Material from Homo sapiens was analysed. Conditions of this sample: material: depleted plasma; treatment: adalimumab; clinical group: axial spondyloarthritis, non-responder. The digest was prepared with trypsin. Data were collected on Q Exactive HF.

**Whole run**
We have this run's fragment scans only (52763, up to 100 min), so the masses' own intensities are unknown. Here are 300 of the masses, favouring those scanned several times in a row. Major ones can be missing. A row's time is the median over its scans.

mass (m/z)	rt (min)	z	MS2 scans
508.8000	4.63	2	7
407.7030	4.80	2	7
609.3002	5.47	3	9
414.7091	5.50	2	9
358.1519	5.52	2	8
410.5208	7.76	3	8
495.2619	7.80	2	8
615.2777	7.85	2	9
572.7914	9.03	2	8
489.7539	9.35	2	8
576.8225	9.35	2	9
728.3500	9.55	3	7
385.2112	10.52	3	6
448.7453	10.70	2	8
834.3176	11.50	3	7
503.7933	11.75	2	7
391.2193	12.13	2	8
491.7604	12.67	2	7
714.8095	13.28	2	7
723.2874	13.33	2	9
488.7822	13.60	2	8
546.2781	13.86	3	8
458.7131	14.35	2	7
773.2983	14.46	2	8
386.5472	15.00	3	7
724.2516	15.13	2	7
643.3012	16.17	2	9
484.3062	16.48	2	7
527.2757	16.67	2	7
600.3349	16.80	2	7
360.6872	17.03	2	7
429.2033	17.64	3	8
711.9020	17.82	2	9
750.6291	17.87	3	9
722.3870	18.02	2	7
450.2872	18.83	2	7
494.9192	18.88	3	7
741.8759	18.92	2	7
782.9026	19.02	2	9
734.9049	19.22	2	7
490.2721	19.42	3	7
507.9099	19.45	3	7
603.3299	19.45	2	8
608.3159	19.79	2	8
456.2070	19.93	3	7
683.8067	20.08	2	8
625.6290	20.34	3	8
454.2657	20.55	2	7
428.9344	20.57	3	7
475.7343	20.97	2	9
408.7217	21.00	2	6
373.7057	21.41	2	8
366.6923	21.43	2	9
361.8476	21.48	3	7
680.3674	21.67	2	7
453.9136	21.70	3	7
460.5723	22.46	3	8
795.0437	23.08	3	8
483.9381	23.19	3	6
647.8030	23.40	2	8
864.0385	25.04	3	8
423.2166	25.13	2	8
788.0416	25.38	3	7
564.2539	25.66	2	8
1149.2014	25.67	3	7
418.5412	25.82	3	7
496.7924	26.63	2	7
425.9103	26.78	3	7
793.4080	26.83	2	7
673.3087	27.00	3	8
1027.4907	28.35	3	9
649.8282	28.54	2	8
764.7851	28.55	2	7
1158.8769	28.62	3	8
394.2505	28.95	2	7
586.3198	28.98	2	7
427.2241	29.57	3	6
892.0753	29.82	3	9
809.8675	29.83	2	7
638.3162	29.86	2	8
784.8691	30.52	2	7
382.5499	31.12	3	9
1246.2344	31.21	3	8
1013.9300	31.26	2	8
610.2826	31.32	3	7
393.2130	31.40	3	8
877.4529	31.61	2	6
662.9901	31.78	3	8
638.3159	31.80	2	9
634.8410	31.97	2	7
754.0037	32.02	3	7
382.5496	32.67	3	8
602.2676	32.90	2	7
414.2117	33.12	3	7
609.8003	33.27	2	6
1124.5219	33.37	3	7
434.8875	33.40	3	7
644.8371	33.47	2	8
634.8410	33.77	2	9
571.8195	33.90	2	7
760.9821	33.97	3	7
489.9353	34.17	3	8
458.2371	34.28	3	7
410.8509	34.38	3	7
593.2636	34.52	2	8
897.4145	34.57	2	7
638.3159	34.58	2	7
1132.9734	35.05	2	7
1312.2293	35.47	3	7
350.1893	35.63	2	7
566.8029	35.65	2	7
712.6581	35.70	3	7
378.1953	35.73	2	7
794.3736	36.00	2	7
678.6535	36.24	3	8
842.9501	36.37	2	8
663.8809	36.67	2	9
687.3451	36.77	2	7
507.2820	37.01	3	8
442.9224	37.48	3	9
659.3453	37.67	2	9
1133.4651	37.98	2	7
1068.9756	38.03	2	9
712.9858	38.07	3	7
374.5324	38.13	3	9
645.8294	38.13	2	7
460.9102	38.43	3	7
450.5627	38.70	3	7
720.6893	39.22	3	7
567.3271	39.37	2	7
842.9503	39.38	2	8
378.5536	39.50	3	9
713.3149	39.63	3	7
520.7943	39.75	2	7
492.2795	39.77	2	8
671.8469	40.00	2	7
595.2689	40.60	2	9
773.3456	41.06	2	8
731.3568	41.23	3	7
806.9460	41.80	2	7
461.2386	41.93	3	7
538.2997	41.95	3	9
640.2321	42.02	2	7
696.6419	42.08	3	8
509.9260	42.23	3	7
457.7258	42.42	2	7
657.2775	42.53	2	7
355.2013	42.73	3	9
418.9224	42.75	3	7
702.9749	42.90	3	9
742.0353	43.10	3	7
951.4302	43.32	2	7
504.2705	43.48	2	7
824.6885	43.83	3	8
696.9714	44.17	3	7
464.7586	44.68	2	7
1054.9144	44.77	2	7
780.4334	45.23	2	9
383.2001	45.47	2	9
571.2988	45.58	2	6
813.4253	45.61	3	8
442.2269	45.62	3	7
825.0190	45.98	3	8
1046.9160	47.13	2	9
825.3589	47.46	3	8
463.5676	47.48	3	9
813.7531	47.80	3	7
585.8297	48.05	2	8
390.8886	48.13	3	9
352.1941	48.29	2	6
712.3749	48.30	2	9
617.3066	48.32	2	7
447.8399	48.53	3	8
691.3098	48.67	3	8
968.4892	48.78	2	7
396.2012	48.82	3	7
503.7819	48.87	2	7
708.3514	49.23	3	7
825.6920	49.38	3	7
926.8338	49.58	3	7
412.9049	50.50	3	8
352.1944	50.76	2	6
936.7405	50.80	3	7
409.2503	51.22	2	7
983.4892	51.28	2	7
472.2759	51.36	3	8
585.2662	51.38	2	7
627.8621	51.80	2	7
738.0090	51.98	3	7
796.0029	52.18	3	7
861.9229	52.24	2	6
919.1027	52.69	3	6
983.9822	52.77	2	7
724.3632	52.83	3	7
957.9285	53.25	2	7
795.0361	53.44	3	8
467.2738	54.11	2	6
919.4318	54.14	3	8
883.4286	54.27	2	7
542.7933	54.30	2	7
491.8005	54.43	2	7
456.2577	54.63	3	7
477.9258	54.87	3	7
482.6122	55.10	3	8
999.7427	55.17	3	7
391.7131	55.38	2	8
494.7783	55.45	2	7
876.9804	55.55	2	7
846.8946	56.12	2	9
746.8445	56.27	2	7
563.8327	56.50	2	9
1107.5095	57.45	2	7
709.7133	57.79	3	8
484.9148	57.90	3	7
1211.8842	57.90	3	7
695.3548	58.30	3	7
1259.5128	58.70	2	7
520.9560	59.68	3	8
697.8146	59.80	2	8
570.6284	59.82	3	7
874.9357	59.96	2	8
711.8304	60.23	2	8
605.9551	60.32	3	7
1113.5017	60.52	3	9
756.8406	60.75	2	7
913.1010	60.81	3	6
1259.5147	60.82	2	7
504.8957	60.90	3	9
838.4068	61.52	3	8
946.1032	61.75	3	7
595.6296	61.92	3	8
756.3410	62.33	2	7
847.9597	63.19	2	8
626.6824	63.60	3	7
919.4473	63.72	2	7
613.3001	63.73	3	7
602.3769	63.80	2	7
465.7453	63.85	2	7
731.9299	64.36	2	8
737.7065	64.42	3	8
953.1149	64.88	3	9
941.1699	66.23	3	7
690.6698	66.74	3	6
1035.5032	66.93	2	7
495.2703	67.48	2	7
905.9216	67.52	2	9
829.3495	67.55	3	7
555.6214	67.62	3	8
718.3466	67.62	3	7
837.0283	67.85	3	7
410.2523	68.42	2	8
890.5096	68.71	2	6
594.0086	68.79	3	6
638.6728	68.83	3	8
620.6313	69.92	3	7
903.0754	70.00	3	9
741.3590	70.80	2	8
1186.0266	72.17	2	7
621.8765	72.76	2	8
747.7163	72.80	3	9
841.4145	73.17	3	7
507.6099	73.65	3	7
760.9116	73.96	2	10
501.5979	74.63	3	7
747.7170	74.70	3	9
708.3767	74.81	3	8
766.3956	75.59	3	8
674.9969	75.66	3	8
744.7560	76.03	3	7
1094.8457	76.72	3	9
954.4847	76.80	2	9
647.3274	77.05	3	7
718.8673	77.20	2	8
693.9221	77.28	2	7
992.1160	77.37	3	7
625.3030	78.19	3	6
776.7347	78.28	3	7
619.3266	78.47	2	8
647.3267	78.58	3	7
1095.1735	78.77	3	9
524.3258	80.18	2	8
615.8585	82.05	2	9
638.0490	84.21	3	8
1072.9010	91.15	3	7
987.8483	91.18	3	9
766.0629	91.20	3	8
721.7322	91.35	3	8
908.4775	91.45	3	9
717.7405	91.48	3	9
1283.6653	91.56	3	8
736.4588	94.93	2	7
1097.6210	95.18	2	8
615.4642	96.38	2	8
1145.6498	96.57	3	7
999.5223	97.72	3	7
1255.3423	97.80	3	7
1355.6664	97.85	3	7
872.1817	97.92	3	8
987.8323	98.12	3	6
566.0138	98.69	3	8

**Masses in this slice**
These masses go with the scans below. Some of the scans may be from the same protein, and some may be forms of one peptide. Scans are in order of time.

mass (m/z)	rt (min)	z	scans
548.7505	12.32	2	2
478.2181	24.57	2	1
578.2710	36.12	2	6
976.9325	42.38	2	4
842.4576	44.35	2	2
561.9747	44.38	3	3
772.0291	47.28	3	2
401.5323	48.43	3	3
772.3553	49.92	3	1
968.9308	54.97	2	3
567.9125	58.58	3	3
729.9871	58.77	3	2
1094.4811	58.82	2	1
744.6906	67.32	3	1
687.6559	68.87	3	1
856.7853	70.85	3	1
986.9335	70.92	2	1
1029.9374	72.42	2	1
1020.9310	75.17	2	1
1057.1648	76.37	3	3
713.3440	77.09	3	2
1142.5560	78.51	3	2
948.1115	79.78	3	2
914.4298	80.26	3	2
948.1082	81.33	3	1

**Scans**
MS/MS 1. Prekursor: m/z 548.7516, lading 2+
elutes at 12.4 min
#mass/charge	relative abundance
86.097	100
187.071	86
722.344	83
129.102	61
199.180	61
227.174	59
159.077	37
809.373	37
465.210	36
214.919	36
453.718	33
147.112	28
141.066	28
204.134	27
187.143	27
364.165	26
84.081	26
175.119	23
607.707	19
Suggested sequence: GETSGSITC(+57.02)GK - secure, 99%
Annotation: immonium K-NH3 = 84.081, immonium L/I = 86.097, y1-H2O = 129.102, y1 = 147.112, a2 = 159.077, b2 = 187.071, y2 = 204.134, y3 = 364.165, y4 = 465.210, y7 = 722.344, y8 = 809.373

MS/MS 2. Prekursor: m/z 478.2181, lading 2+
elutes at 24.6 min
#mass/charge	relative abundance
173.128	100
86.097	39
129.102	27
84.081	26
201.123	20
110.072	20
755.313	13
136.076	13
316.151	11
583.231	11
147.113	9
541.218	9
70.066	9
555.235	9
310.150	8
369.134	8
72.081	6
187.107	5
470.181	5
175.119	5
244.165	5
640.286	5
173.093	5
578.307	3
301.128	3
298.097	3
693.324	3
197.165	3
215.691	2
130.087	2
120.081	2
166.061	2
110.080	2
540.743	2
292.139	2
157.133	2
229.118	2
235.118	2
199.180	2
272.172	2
Suggested sequence: SIDVAC(+57.02)HPG - secure, 99%
Annotation: immonium P = 70.066, immonium V = 72.081, immonium L/I = 86.097, immonium H = 110.072, y2 = 173.093, a2 = 173.128, b2 = 201.123, internal ID = 229.118, internal HP = 235.118, y3-H2O = 292.139, internal C(+57.02)H = 298.097, y3 = 310.150, b3 = 316.151, internal AC(+57.02)H = 369.134, y4 = 470.181, y5 = 541.218, y6 = 640.286, y7 = 755.313

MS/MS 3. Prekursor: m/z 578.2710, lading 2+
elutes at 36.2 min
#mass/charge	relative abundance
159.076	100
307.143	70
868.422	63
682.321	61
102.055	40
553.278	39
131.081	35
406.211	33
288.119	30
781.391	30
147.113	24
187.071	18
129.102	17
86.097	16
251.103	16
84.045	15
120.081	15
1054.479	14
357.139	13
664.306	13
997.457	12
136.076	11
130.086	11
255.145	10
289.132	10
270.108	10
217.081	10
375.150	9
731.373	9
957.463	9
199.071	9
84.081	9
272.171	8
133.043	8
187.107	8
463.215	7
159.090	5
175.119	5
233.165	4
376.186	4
Suggested sequence: TGESVEFVC(+57.02)K - secure, 99%
Annotation: immonium E-H2O = 84.045, immonium K-NH3 = 84.081, immonium E = 102.055, immonium F = 120.081, y1-H2O = 129.102, y1-NH3 = 130.086, a2 = 131.081, immonium C(cam) = 133.043, y1 = 147.113, b2 = 159.076, internal GE = 187.071, internal SV = 187.107, internal ES-H2O = 199.071, internal ES = 217.081, b3-H2O = 270.108, b3 = 288.119, y2-H2O = 289.132, y2 = 307.143, b4-H2O = 357.139, b4 = 375.150, internal VEF = 376.186, y3 = 406.211, internal SVEF = 463.215, y4 = 553.278, y5-H2O = 664.306, y5 = 682.321, y6 = 781.391, y7 = 868.422, y8 = 997.457, y9 = 1054.479

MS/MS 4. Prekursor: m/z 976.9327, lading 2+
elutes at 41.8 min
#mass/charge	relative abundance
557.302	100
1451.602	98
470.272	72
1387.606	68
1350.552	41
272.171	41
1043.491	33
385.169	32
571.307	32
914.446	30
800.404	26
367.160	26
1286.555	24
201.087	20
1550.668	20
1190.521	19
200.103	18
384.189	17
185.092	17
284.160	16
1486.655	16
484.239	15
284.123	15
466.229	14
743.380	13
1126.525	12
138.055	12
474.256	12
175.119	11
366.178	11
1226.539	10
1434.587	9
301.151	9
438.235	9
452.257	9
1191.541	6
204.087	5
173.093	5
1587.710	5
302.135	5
Suggested sequence: AQ(+0.98)TTVTC(+57.02)M(+15.99)ENGWSPTPR - probable, 90% or AQTTVTC(+57.02)M(+15.99)ENGWSPTPR selected as M+1 - outside chance, 5%
Annotation (first sequence): a2 = 173.093, y1 = 175.119, internal SP = 185.092, b2 = 201.087, y2 = 272.171, b3-H2O = 284.123, b3 = 302.135, b4-H2O = 385.169, y4-H2O = 452.257, y4 = 470.272, b5-H2O = 484.239, y5 = 557.302, y6 = 743.380, y7 = 800.404, y8 = 914.446, y9 = 1043.491, y10-CH4SO = 1126.525, y10 = 1190.521, y11-CH4SO = 1286.555, y11 = 1350.552, y12-CH4SO = 1387.606, y12-NH3 = 1434.587, y12 = 1451.602, y13 = 1550.668, y14-CH4SO = 1587.710

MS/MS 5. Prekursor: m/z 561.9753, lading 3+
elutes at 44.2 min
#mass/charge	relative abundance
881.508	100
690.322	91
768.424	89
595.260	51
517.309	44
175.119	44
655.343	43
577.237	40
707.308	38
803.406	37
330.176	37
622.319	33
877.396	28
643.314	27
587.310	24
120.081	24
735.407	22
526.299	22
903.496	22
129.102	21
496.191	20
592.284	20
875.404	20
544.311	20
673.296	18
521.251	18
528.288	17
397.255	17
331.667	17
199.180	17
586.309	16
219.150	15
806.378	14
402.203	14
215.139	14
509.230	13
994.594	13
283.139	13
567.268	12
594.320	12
Suggested sequence: C(+57.02)KSSNLIILEEHLK - secure, 99%
Annotation: y1-H2O = 129.102, y3 = 397.255, b7++ = 402.203, y4 = 526.299, b5 = 577.237, y5 = 655.343, b6-NH3 = 673.296, b6 = 690.322, y6 = 768.424, b7 = 803.406, y7 = 881.508, y8 = 994.594
Likely co-fragmented peptide: DWHGVPGQVDAAM(+15.99)AGR, 3+, precursor 561.59. Ions: y1 = 175.119, b4 = 496.191, y5 = 521.251, y6 = 592.284, b5 = 595.260, y7 = 707.308, y8 = 806.378, b8 = 877.396

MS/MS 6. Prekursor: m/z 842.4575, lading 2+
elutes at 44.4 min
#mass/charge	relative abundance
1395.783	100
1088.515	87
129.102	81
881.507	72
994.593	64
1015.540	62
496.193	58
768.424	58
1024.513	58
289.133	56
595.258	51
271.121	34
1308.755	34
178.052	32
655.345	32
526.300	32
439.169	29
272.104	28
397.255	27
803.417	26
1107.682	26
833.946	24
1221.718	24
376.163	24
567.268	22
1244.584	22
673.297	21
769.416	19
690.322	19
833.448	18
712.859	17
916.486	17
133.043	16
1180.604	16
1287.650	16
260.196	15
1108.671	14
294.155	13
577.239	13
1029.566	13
The same neutral mass as scan 5, in a different charge state and at about the same time. Shared peaks include that scan's b6, b7, y3, y4, y5, y6, y7 and y8.
Suggested sequence: C(+57.02)KSSNLIILEEHLK - secure, 99%
Annotation: y1-H2O = 129.102, a1 = 133.043, y2 = 260.196, b2-H2O = 271.121, b2-NH3 = 272.104, b2 = 289.133, b3 = 376.163, y3 = 397.255, y4 = 526.300, b5 = 577.239, y5 = 655.345, b6-NH3 = 673.297, b6 = 690.322, b12++ = 712.859, y6 = 768.424, b13++ = 769.416, b7 = 803.417, p-H2O++ = 833.448, p-NH3++ = 833.946, y7 = 881.507, b8 = 916.486, y8 = 994.593, b9 = 1029.566, y9 = 1107.682, y10 = 1221.718, b11 = 1287.650, y11 = 1308.755, y12 = 1395.783

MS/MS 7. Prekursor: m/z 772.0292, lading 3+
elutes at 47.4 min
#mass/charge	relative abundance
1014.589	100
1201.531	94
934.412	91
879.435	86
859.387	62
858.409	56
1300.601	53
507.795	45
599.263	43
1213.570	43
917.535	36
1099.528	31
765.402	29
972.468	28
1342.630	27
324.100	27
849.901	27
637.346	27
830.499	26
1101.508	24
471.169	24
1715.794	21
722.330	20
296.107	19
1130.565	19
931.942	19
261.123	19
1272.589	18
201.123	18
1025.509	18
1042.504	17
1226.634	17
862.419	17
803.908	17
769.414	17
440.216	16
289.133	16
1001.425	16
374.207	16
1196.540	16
Suggested sequence: KC(+57.02)YFPYLENGYNQNYGRK - secure, 99%
Annotation: internal PY = 261.123, b2 = 289.133, internal C(+57.02)Y-CO = 296.107, internal C(+57.02)Y = 324.100, internal PYL = 374.207, internal C(+57.02)YF = 471.169, b4 = 599.263, y5 = 637.346, y6 = 765.402, y14-NH3++ = 849.901, y14++ = 858.409, b6 = 859.387, y7-NH3 = 862.419, y7 = 879.435, y15++ = 931.942, b7 = 972.468, y8 = 1042.504, y9 = 1099.528, b8 = 1101.508, y10-NH3 = 1196.540, y10 = 1213.570, b10 = 1272.589, y11 = 1342.630, y14 = 1715.794
Likely co-fragmented peptide: VTTVASHTSDSDVPSGVTEVVVK, 3+, precursor 772.06. Ions: b2 = 201.123, y8 = 830.499, y9 = 917.535, y10 = 1014.589, b12 = 1201.531, b13 = 1300.601

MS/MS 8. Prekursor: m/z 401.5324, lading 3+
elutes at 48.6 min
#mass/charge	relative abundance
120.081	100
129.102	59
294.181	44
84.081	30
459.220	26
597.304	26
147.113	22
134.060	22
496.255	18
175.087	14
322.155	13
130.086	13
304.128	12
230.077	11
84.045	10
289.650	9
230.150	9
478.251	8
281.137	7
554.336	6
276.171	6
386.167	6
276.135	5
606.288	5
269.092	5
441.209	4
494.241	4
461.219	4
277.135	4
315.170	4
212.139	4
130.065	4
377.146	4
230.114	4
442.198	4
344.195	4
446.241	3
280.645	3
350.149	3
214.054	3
Suggested sequence: TKNDFTW(+15.99)FK - probable, 90%
Annotation: immonium K-NH3 = 84.081, immonium F = 120.081, y1-H2O = 129.102, y1-NH3 = 130.086, y1 = 147.113, b2-H2O = 212.139, internal ND = 230.077, b4++ = 230.114, b2 = 230.150, internal TW(+15.99)-CO = 276.135, y2-H2O = 276.171, y2 = 294.181, internal TW(+15.99) = 304.128, internal W(+15.99)F-CO = 322.155, b3 = 344.195, internal W(+15.99)F = 350.149, internal NDF = 377.146, b4-H2O = 441.209, b4-NH3 = 442.198, b4 = 459.220, y3 = 496.255, y4 = 597.304, b5 = 606.288

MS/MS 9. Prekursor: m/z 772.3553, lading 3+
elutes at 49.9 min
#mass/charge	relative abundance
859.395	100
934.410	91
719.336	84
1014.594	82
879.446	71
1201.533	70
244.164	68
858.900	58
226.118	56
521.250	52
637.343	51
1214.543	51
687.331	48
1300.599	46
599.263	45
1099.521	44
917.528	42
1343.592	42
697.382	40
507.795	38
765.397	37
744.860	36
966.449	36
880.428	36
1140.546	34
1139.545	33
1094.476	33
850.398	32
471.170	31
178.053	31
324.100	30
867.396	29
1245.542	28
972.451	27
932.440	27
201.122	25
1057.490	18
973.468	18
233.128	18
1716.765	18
Relative to scan 7, the neutral mass is about 0.98 Da heavier. Recurring here: scan 7's b4, b6, b7, y5, y6, y7 and y9. Shifted by that mass, divided by the ion's charge: that scan's y10 to 1214.543, y11 to 1343.592, y14 to 1716.765, y14++ to 858.900, y15++ to 932.440.
Suggested sequence: KC(+57.02)YFPYLEN(+0.98)GYNQNYGRK - secure, 98%
Annotation: internal C(+57.02)YF = 471.170, b4 = 599.263, y5 = 637.343, y6 = 765.397, y14-NH3++ = 850.398, y14++ = 858.900, b6 = 859.395, y7 = 879.446, y15++ = 932.440, b7 = 972.451, y9 = 1099.521, y10 = 1214.543, y11 = 1343.592, y14 = 1716.765

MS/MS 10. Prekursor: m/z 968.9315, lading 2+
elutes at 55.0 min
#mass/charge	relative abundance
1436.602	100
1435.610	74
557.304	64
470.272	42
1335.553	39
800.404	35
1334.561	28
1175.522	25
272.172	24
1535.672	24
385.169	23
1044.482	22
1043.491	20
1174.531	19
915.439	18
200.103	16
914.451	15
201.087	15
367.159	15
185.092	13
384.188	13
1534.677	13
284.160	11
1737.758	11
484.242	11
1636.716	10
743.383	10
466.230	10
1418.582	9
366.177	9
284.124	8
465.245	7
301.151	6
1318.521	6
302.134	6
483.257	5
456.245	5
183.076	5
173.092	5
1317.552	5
Compared with scan 4, the neutral mass is about 16.00 Da lighter. Shared peaks include that scan's y2, y4, y5, y6 and y7.
Suggested sequence: AQTTVTC(+57.02)MEN(+0.98)GWSPTPR - probable, 95%
Annotation: b2-NH3 = 183.076, internal SP = 185.092, b2 = 200.103, y2 = 272.172, b3-NH3 = 284.124, b3 = 301.151, b4-H2O = 384.188, b4-NH3 = 385.169, y4 = 470.272, b5-H2O = 483.257, b5-NH3 = 484.242, y5 = 557.304, y6 = 743.383, y7 = 800.404, y8 = 915.439, y9 = 1044.482, y10 = 1175.522, y11-NH3 = 1318.521, y11 = 1335.553, y12-H2O = 1418.582, y12 = 1436.602, y13 = 1535.672, y14 = 1636.716, y15 = 1737.758

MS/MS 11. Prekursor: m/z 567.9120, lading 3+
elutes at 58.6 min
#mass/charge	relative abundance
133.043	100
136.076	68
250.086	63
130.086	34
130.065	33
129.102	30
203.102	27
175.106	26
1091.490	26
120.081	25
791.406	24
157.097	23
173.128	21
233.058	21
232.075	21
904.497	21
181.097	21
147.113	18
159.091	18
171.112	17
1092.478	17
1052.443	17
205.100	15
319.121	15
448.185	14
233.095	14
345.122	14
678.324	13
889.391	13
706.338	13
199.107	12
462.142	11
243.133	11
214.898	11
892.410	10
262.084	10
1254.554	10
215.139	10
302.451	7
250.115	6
Suggested sequence: TTC(+57.02)WDGKLEYPTC(+57.02)A - probable, 85% or other - outside chance, 15%
Annotation: immonium C(cam) = 133.043, immonium Y = 136.076, immonium W = 159.091, a2 = 175.106, b2 = 203.102, y2-H2O = 232.075, y2 = 250.086, b3-H2O = 345.122, y4 = 448.185, internal C(+57.02)WD = 462.142, b9 = 1091.490, b10 = 1254.554

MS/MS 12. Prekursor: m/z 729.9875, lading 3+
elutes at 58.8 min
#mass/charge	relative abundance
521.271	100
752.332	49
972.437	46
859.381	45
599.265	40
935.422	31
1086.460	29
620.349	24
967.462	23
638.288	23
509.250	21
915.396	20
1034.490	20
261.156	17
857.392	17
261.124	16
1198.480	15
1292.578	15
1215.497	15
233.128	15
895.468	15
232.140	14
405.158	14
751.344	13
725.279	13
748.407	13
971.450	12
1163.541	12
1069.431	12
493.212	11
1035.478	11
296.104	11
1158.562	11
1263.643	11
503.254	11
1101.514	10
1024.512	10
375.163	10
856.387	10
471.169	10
Suggested sequence: KC(+57.02)YFPYLENGYNQ(+0.98)NYGR selected as M+1 - favoured, 80% or other - outside chance, 20%
Annotation: y2 = 232.140, internal C(+57.02)YF = 471.169, y4 = 509.250, b4 = 599.265, y5 = 638.288, y6 = 752.332, b6 = 859.381, y7 = 915.396, y9-NH3 = 1069.431, y9 = 1086.460, b8 = 1101.514, y10-NH3 = 1198.480, y10 = 1215.497

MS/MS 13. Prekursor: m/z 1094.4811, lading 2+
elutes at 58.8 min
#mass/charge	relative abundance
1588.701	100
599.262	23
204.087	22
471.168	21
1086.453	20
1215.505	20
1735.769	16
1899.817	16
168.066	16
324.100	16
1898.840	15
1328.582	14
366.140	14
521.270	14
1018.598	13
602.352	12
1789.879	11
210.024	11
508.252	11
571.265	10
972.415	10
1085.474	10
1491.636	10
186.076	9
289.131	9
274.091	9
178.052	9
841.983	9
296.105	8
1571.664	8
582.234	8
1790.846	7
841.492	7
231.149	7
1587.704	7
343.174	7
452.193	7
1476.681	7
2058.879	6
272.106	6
Suggested sequence: KC(+57.02)YFPYLENGYN(+0.98)QNYGR selected as M+1 - uncertain, 55% or KC(+57.02)YFPYLEN(+0.98)GYNQNYGR selected as M+1 - outside chance, 10% or other - outside chance, 35%
Annotation (first sequence): b2-NH3 = 272.106, b2 = 289.131, internal C(+57.02)Y-CO = 296.105, internal C(+57.02)Y = 324.100, b3 = 452.193, internal C(+57.02)YF = 471.168, a4 = 571.265, b4-NH3 = 582.234, b4 = 599.262, y8 = 972.415, p-NH3++ = 1085.474, y9 = 1086.453, y10 = 1215.505, y11 = 1328.582, y12 = 1491.636, y13-NH3 = 1571.664, y13 = 1588.701, y14 = 1735.769, y15 = 1898.840, y16 = 2058.879

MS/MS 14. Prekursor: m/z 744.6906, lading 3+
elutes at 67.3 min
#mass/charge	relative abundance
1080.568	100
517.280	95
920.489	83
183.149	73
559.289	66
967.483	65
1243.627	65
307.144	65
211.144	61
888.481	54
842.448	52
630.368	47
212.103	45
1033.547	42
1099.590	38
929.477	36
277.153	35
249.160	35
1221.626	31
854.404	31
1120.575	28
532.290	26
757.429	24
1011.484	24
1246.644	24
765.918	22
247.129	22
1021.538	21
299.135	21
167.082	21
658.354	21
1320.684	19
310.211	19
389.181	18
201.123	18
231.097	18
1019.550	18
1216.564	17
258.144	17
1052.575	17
Suggested sequence: PNSVQC(+57.02)YHFGLSPDLPIC(+57.02)K - secure, 99%
Annotation: b2 = 212.103, internal GLS = 258.144, b3 = 299.135, y2 = 307.144, y4 = 517.280, y5 = 630.368, y7 = 842.448, y8 = 929.477, y16++ = 967.483, y10 = 1099.590, y11 = 1246.644

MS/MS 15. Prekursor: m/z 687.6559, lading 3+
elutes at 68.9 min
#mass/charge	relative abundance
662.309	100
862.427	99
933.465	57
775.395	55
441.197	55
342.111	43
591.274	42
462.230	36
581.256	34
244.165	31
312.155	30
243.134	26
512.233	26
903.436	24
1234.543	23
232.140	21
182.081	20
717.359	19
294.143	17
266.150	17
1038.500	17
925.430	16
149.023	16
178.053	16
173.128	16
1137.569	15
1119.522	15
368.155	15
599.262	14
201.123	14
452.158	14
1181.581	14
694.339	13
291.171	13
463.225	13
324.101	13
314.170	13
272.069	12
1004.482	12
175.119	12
Suggested sequence: FSC(+57.02)KPGFTIVGPNSVQC(+57.02)Y - probable, 90%
Annotation: y1 = 182.081, y2-H2O = 324.101, y2 = 342.111, y3-H2O = 452.158, b13-H2O++ = 694.339, b8 = 925.430, b9 = 1038.500, y10-NH3 = 1119.522, b10 = 1137.569

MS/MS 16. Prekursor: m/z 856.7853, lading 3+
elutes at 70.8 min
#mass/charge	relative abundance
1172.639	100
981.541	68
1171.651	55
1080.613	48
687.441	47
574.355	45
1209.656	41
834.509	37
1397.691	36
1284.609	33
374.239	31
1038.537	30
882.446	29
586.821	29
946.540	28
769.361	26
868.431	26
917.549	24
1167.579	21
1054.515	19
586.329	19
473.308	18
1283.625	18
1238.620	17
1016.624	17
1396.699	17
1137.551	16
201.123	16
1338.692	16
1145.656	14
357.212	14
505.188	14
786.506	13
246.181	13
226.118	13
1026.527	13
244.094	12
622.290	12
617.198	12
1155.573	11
Suggested sequence: SITC(+57.02)IHGVWTQLPQC(+57.02)VAIDKLK selected as M+1 - favoured, 75% or SITC(+57.02)IHGVWTQ(+0.98)LPQC(+57.02)VAIDKLK - outside chance, 5% or SITC(+57.02)IHGVWTQLPQ(+0.98)C(+57.02)VAIDKLK - outside chance, 5%
Annotation (first sequence): b2 = 201.123, internal IDK = 357.212, y10++ = 586.329, y6 = 687.441, b7 = 769.361, y7 = 786.506, b8 = 868.431, y8 = 946.540, a9 = 1026.527, b9 = 1054.515, b10-H2O = 1137.551, b10 = 1155.573, y10 = 1171.651, b11 = 1283.625, b12 = 1396.699, b12 iso1 = 1397.691

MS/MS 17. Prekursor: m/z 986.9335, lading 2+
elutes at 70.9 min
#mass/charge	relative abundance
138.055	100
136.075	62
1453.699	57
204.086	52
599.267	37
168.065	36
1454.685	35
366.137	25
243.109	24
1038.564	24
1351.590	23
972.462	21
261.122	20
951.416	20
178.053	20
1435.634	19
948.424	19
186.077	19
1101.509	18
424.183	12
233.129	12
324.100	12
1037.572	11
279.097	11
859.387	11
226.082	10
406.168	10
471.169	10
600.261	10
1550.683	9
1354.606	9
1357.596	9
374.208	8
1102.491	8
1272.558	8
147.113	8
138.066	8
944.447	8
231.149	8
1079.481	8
Against scan 7, the neutral mass is about 341.21 Da lighter. Shared peaks include scan 7's b4, b6, b7 and b8. Shifted by that mass: that scan's y6 to 424.183 (y3 here).
Suggested sequence: KC(+57.02)YFPYLENGYNQNY - secure, 99%
Annotation: immonium Y = 136.075, y2-NH3 = 279.097, internal PYL = 374.208, y3 = 424.183, internal C(+57.02)YF = 471.169, b4 = 599.267, b6 = 859.387, b7 = 972.462, b8 = 1101.509, b10 = 1272.558, b11 = 1435.634

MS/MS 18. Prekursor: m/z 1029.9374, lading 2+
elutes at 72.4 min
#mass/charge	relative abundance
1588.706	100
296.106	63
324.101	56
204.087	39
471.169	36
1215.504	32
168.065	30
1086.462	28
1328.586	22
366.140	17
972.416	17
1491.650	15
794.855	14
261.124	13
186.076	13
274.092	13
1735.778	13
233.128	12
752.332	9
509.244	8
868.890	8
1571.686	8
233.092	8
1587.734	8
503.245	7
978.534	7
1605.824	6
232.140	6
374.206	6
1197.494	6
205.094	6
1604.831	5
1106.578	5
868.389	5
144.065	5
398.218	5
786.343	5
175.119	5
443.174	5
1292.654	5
Suggested sequence: C(+57.02)YFPYLENGYNQ(+0.98)NYGR - favoured, 65% or C(+57.02)YFPYLENGYN(+0.98)QNYGR - outside chance, 30%
Annotation (first sequence): y1 = 175.119, y2 = 232.140, internal PY-CO = 233.128, internal PY = 261.124, a2 = 296.106, b2 = 324.101, internal PYL = 374.206, a3 = 443.174, b3 = 471.169, y4 = 509.244, y6 = 752.332, y13-NH3++ = 786.343, y13++ = 794.855, y14++ = 868.389, y14++ iso1 = 868.890, y8 = 972.416, y9 = 1086.462, y10-H2O = 1197.494, y10 = 1215.504, y11 = 1328.586, y12 = 1491.650, y13-NH3 = 1571.686, y13 = 1588.706, y14 = 1735.778

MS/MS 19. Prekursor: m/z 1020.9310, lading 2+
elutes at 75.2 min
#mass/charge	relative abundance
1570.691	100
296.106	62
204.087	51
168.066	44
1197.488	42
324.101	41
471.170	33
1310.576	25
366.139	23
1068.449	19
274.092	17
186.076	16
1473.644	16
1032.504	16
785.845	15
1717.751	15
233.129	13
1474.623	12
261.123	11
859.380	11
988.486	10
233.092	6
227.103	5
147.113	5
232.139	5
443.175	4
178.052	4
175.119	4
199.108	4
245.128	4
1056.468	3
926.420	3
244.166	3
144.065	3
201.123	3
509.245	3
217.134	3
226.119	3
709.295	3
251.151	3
Suggested sequence: C(+57.02)YFPYLEN(-17.03)GYNQNYGR - outside chance, 25% or C(+57.02)YFPYLENGYN(-17.03)QNYGR - outside chance, 25% or C(+57.02)YFPYLENGYNQ(-17.03)NYGR - outside chance, 20% or other - outside chance, 30%
Annotation (first sequence): y1 = 175.119, internal FP-CO = 217.134, y2 = 232.139, internal PY-CO = 233.129, internal FP = 245.128, internal PY = 261.123, a2 = 296.106, b2 = 324.101, a3 = 443.175, b3 = 471.170, y4 = 509.245, y13++ = 785.845, y14++ = 859.380, y9 = 1068.449, y10 = 1197.488, y11 = 1310.576, y12 = 1473.644, y13 = 1570.691, y14 = 1717.751

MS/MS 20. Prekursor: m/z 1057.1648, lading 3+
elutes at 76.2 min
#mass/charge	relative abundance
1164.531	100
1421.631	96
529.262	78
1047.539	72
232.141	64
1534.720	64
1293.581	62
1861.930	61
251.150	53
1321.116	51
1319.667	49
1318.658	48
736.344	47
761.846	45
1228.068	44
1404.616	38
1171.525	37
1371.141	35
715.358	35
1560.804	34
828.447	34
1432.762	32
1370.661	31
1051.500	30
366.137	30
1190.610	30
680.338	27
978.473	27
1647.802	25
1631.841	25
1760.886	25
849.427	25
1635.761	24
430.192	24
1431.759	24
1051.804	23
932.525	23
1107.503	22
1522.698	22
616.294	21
Suggested sequence: DGEKVSVLC(+57.02)QENYLIQEGEEITC(+57.02)KDGR - secure, 99%
Annotation: y2 = 232.141, b4 = 430.192, b5 = 529.262, b6 = 616.294, b7 = 715.358, y6 = 736.344, b13++ = 761.846, b8 = 828.447, y7 = 849.427, y8 = 978.473, p-NH3+++ = 1051.500, y9 = 1107.503, y10 = 1164.531, y19++ = 1171.525, y20++ = 1228.068, y11 = 1293.581, y22++ = 1321.116, y23++ = 1370.661, y12-NH3 = 1404.616, y12 = 1421.631, b13 = 1522.698, y13 = 1534.720, b14 = 1635.761, y14 = 1647.802

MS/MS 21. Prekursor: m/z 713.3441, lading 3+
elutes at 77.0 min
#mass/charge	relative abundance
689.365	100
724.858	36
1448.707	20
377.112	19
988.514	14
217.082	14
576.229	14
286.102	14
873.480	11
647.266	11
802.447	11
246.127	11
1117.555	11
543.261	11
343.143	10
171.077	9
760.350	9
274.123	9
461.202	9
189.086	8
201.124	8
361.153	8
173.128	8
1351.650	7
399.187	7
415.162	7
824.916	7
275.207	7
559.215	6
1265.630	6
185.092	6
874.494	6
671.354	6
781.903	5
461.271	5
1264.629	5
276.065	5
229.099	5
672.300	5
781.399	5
Suggested sequence: TDC(+57.02)LSLPSFEN(+0.98)AIPMGEKK - secure, 99%
Annotation: internal LS-CO = 173.128, internal PS = 185.092, a2 = 189.086, internal LS = 201.124, b2 = 217.082, internal PM = 229.099, internal C(+57.02)L-CO = 246.127, internal C(+57.02)L = 274.123, y2 = 275.207, internal DC(+57.02) = 276.065, internal C(+57.02)LS-H2O = 343.143, internal C(+57.02)LS = 361.153, b3 = 377.112, internal PMGE = 415.162, internal PSFE = 461.202, y4 = 461.271, internal PMGEK = 543.261, b5-H2O = 559.215, internal PSFEN(+0.98) = 576.229, internal PSFEN(+0.98)A = 647.266, y6-H2O = 671.354, b6-H2O = 672.300, y6 = 689.365, y13++ = 724.858, y14++ = 781.399, y14++ iso1 = 781.903, y7 = 802.447, y15++ = 824.916, y8 = 873.480, y9 = 988.514, y10 = 1117.555, y11 = 1264.629, y11 iso1 = 1265.630, y12 = 1351.650, y13 = 1448.707

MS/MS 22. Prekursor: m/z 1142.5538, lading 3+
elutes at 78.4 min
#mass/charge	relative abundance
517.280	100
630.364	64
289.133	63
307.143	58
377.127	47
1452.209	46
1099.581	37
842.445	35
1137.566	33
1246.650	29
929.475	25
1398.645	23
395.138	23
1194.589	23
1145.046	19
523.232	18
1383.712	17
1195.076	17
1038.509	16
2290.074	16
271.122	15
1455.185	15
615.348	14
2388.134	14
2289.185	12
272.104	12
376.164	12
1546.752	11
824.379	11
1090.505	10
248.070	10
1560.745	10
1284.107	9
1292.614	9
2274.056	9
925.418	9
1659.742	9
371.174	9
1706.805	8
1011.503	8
Compared with scan 14, the neutral mass is about 1193.59 Da heavier. Recurring here: scan 14's y2, y4, y5, y7, y8, y10 and y11.
Suggested sequence: FSC(+57.02)KPGFTIVGPNSVQC(+57.02)YHFGLSPDLPIC(+57.02)K - secure, 99%
Annotation: internal SC(+57.02) = 248.070, y2-H2O = 289.133, y2 = 307.143, internal PIC(+57.02) = 371.174, internal SC(+57.02)K = 376.164, b3-H2O = 377.127, b3 = 395.138, y4 = 517.280, b4 = 523.232, internal PGFTIV = 615.348, y5 = 630.364, b7 = 824.379, y7 = 842.445, b8 = 925.418, y8 = 929.475, b9 = 1038.509, b19++ = 1090.505, y10 = 1099.581, b10 = 1137.566, y20++ = 1145.046, b11 = 1194.589, y11 = 1246.650, b23-NH3++ = 1284.107, b23++ = 1292.614, y12 = 1383.712, b25++ = 1398.645, y26++ = 1452.209, b26++ = 1455.185, y13 = 1546.752, y14 = 1706.805, y21 = 2388.134

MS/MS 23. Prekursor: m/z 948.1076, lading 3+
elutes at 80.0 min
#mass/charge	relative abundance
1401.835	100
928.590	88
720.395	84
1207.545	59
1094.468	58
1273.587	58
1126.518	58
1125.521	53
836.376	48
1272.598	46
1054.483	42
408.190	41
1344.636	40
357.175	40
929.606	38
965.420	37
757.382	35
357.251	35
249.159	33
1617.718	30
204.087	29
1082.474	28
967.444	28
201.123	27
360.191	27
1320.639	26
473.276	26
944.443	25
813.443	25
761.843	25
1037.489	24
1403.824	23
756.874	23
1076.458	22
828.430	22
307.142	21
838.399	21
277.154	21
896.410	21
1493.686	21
Against scan 20, the neutral mass is about 327.17 Da lighter. Shared peaks include that scan's b13++. Moved by the same mass: scan 20's y12 to 1094.468 (y9 here), y13 to 1207.545 (y10 here), y14 to 1320.639 (y11 here).
Suggested sequence: DGEKVSVLC(+57.02)QENYLIQ(+0.98)EGEEITC(+57.02)K - probable, 90%
Annotation: y2 = 307.142, y3 = 408.190, b13++ = 761.843, y7 = 836.376, y8 = 965.420, y9-H2O = 1076.458, y9 = 1094.468, y10 = 1207.545, y11 = 1320.639

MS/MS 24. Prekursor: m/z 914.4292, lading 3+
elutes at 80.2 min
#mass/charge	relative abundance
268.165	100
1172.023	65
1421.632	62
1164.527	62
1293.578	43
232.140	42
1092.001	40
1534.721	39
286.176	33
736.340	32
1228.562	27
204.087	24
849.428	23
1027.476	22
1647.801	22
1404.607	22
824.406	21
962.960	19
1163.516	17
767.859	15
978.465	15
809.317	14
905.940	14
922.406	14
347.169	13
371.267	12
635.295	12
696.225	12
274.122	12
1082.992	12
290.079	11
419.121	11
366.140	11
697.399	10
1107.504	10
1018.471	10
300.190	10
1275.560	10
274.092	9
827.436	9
Against scan 20, this peptide measures about 428.21 Da lighter. The peaks in common include that scan's y7, y8, y9, y10, y11, y12, y13 and y14.
Suggested sequence: VSVLC(+57.02)Q(+0.98)ENYLIQEGEEITC(+57.02)KDGR - secure, 99%
Annotation: y2 = 232.140, b3-H2O = 268.165, internal LC(+57.02) = 274.122, b3 = 286.176, internal C(+57.02)Q(+0.98) = 290.079, internal SVL = 300.190, y3 = 347.169, internal C(+57.02)Q(+0.98)E = 419.121, y5 = 635.295, y6 = 736.340, y13++ = 767.859, y14++ = 824.406, y7 = 849.428, y15++ = 905.940, y16++ = 962.960, y8 = 978.465, y17-H2O++ = 1018.471, y17++ = 1027.476, y18-H2O++ = 1082.992, y18++ = 1092.001, y9 = 1107.504, y19-NH3++ = 1163.516, y10 = 1164.527, y19++ = 1172.023, y20++ = 1228.562, y11-H2O = 1275.560, y11 = 1293.578, y12-NH3 = 1404.607, y12 = 1421.632, y13 = 1534.721, y14 = 1647.801

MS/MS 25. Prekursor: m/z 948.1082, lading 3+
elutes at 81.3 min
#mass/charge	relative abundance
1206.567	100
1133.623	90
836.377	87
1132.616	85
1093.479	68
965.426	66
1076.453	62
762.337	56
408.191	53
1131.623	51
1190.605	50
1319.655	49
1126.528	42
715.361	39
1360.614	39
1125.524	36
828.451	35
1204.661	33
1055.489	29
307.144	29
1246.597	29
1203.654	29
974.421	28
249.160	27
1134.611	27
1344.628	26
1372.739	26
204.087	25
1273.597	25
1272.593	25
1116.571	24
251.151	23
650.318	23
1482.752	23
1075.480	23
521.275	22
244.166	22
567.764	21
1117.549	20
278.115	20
The same precursor as scan 23. A modification may sit on another residue here, which would move the fragments between the two sites. Shared peaks include scan 23's y2, y3, y7 and y8.
Suggested sequence: DGEKVSVLC(+57.02)Q(+0.98)ENYLIQEGEEITC(+57.02)K - favoured, 70% or DGEKVSVLC(+57.02)QEN(+0.98)YLIQEGEEITC(+57.02)K - outside chance, 30%
Annotation (first sequence): internal NY = 278.115, y2 = 307.144, y3 = 408.191, y4 = 521.275, y5 = 650.318, b7 = 715.361, b13++ = 762.337, b8 = 828.451, y7 = 836.377, y8 = 965.426, y17-H2O++ = 1055.489, y9-H2O = 1075.480, y9-NH3 = 1076.453, y9 = 1093.479, y10 = 1206.567, y11 = 1319.655, b12 = 1360.614

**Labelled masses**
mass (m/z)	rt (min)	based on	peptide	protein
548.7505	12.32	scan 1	GETSGSITC(+57.02)GK	CFH
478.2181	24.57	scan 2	SIDVAC(+57.02)HPG	CFH
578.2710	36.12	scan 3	TGESVEFVC(+57.02)K	CFH
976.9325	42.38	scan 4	AQ(+0.98)TTVTC(+57.02)M(+15.99)ENGWSPTPR	CFH
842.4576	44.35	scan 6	C(+57.02)KSSNLIILEEHLK	CFH
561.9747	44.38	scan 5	C(+57.02)KSSNLIILEEHLK	CFH
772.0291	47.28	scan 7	KC(+57.02)YFPYLENGYNQNYGRK	CFH (or a close relative)
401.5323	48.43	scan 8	TKNDFTW(+15.99)FK	CFH
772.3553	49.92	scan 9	KC(+57.02)YFPYLEN(+0.98)GYNQNYGRK	CFH (or a close relative)
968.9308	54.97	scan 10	AQTTVTC(+57.02)MEN(+0.98)GWSPTPR	CFH
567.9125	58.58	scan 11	TTC(+57.02)WDGKLEYPTC(+57.02)A	CFH (or a close relative)
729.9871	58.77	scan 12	KC(+57.02)YFPYLENGYNQ(+0.98)NYGR selected as M+1 (uncertain)	CFH (or a close relative), if the peptide is right
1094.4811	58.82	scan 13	KC(+57.02)YFPYLENGYN(+0.98)QNYGR selected as M+1 (uncertain)	CFH (or a close relative), if the peptide is right
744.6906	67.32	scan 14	PNSVQC(+57.02)YHFGLSPDLPIC(+57.02)K	CFH
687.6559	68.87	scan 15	FSC(+57.02)KPGFTIVGPNSVQC(+57.02)Y	CFH
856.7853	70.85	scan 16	SITC(+57.02)IHGVWTQLPQC(+57.02)VAIDKLK selected as M+1 (modification uncertain)	CFH
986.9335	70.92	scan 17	KC(+57.02)YFPYLENGYNQNY	CFH (or a close relative)
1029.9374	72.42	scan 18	C(+57.02)YFPYLENGYNQ(+0.98)NYGR (site uncertain)	CFH (or a close relative)
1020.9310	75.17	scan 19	C(+57.02)YFPYLEN(-17.03)GYNQNYGR (only a guess)	CFH (or a close relative), if the peptide is right
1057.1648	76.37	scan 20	DGEKVSVLC(+57.02)QENYLIQEGEEITC(+57.02)KDGR	CFH
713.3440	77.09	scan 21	TDC(+57.02)LSLPSFEN(+0.98)AIPMGEKK	CFH
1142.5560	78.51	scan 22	FSC(+57.02)KPGFTIVGPNSVQC(+57.02)YHFGLSPDLPIC(+57.02)K	CFH
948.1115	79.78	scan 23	DGEKVSVLC(+57.02)QENYLIQ(+0.98)EGEEITC(+57.02)K	CFH
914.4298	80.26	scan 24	VSVLC(+57.02)Q(+0.98)ENYLIQEGEEITC(+57.02)KDGR	CFH
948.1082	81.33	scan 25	DGEKVSVLC(+57.02)Q(+0.98)ENYLIQEGEEITC(+57.02)K (site uncertain)	CFH

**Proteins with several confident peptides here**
- Scans 1, 2, 3, 4, 5, 6, 7, 8, 9, 10, 11, 14, 15, 16, 17, 18, 20, 21, 22, 23, 24 and 25: 18 peptides of Complement factor H (CFH, P08603). These scans cover residues 388-405, 411-419, 425-441, 486-496, 519-527, 595-624, 730-751, 753-766, 831-857, 987-1005, 1193-1202 and 1216-1229 of its 1231 residues. 4 of the peptides could also come from a close relative. Scans 12, 13 and 19 may belong here too.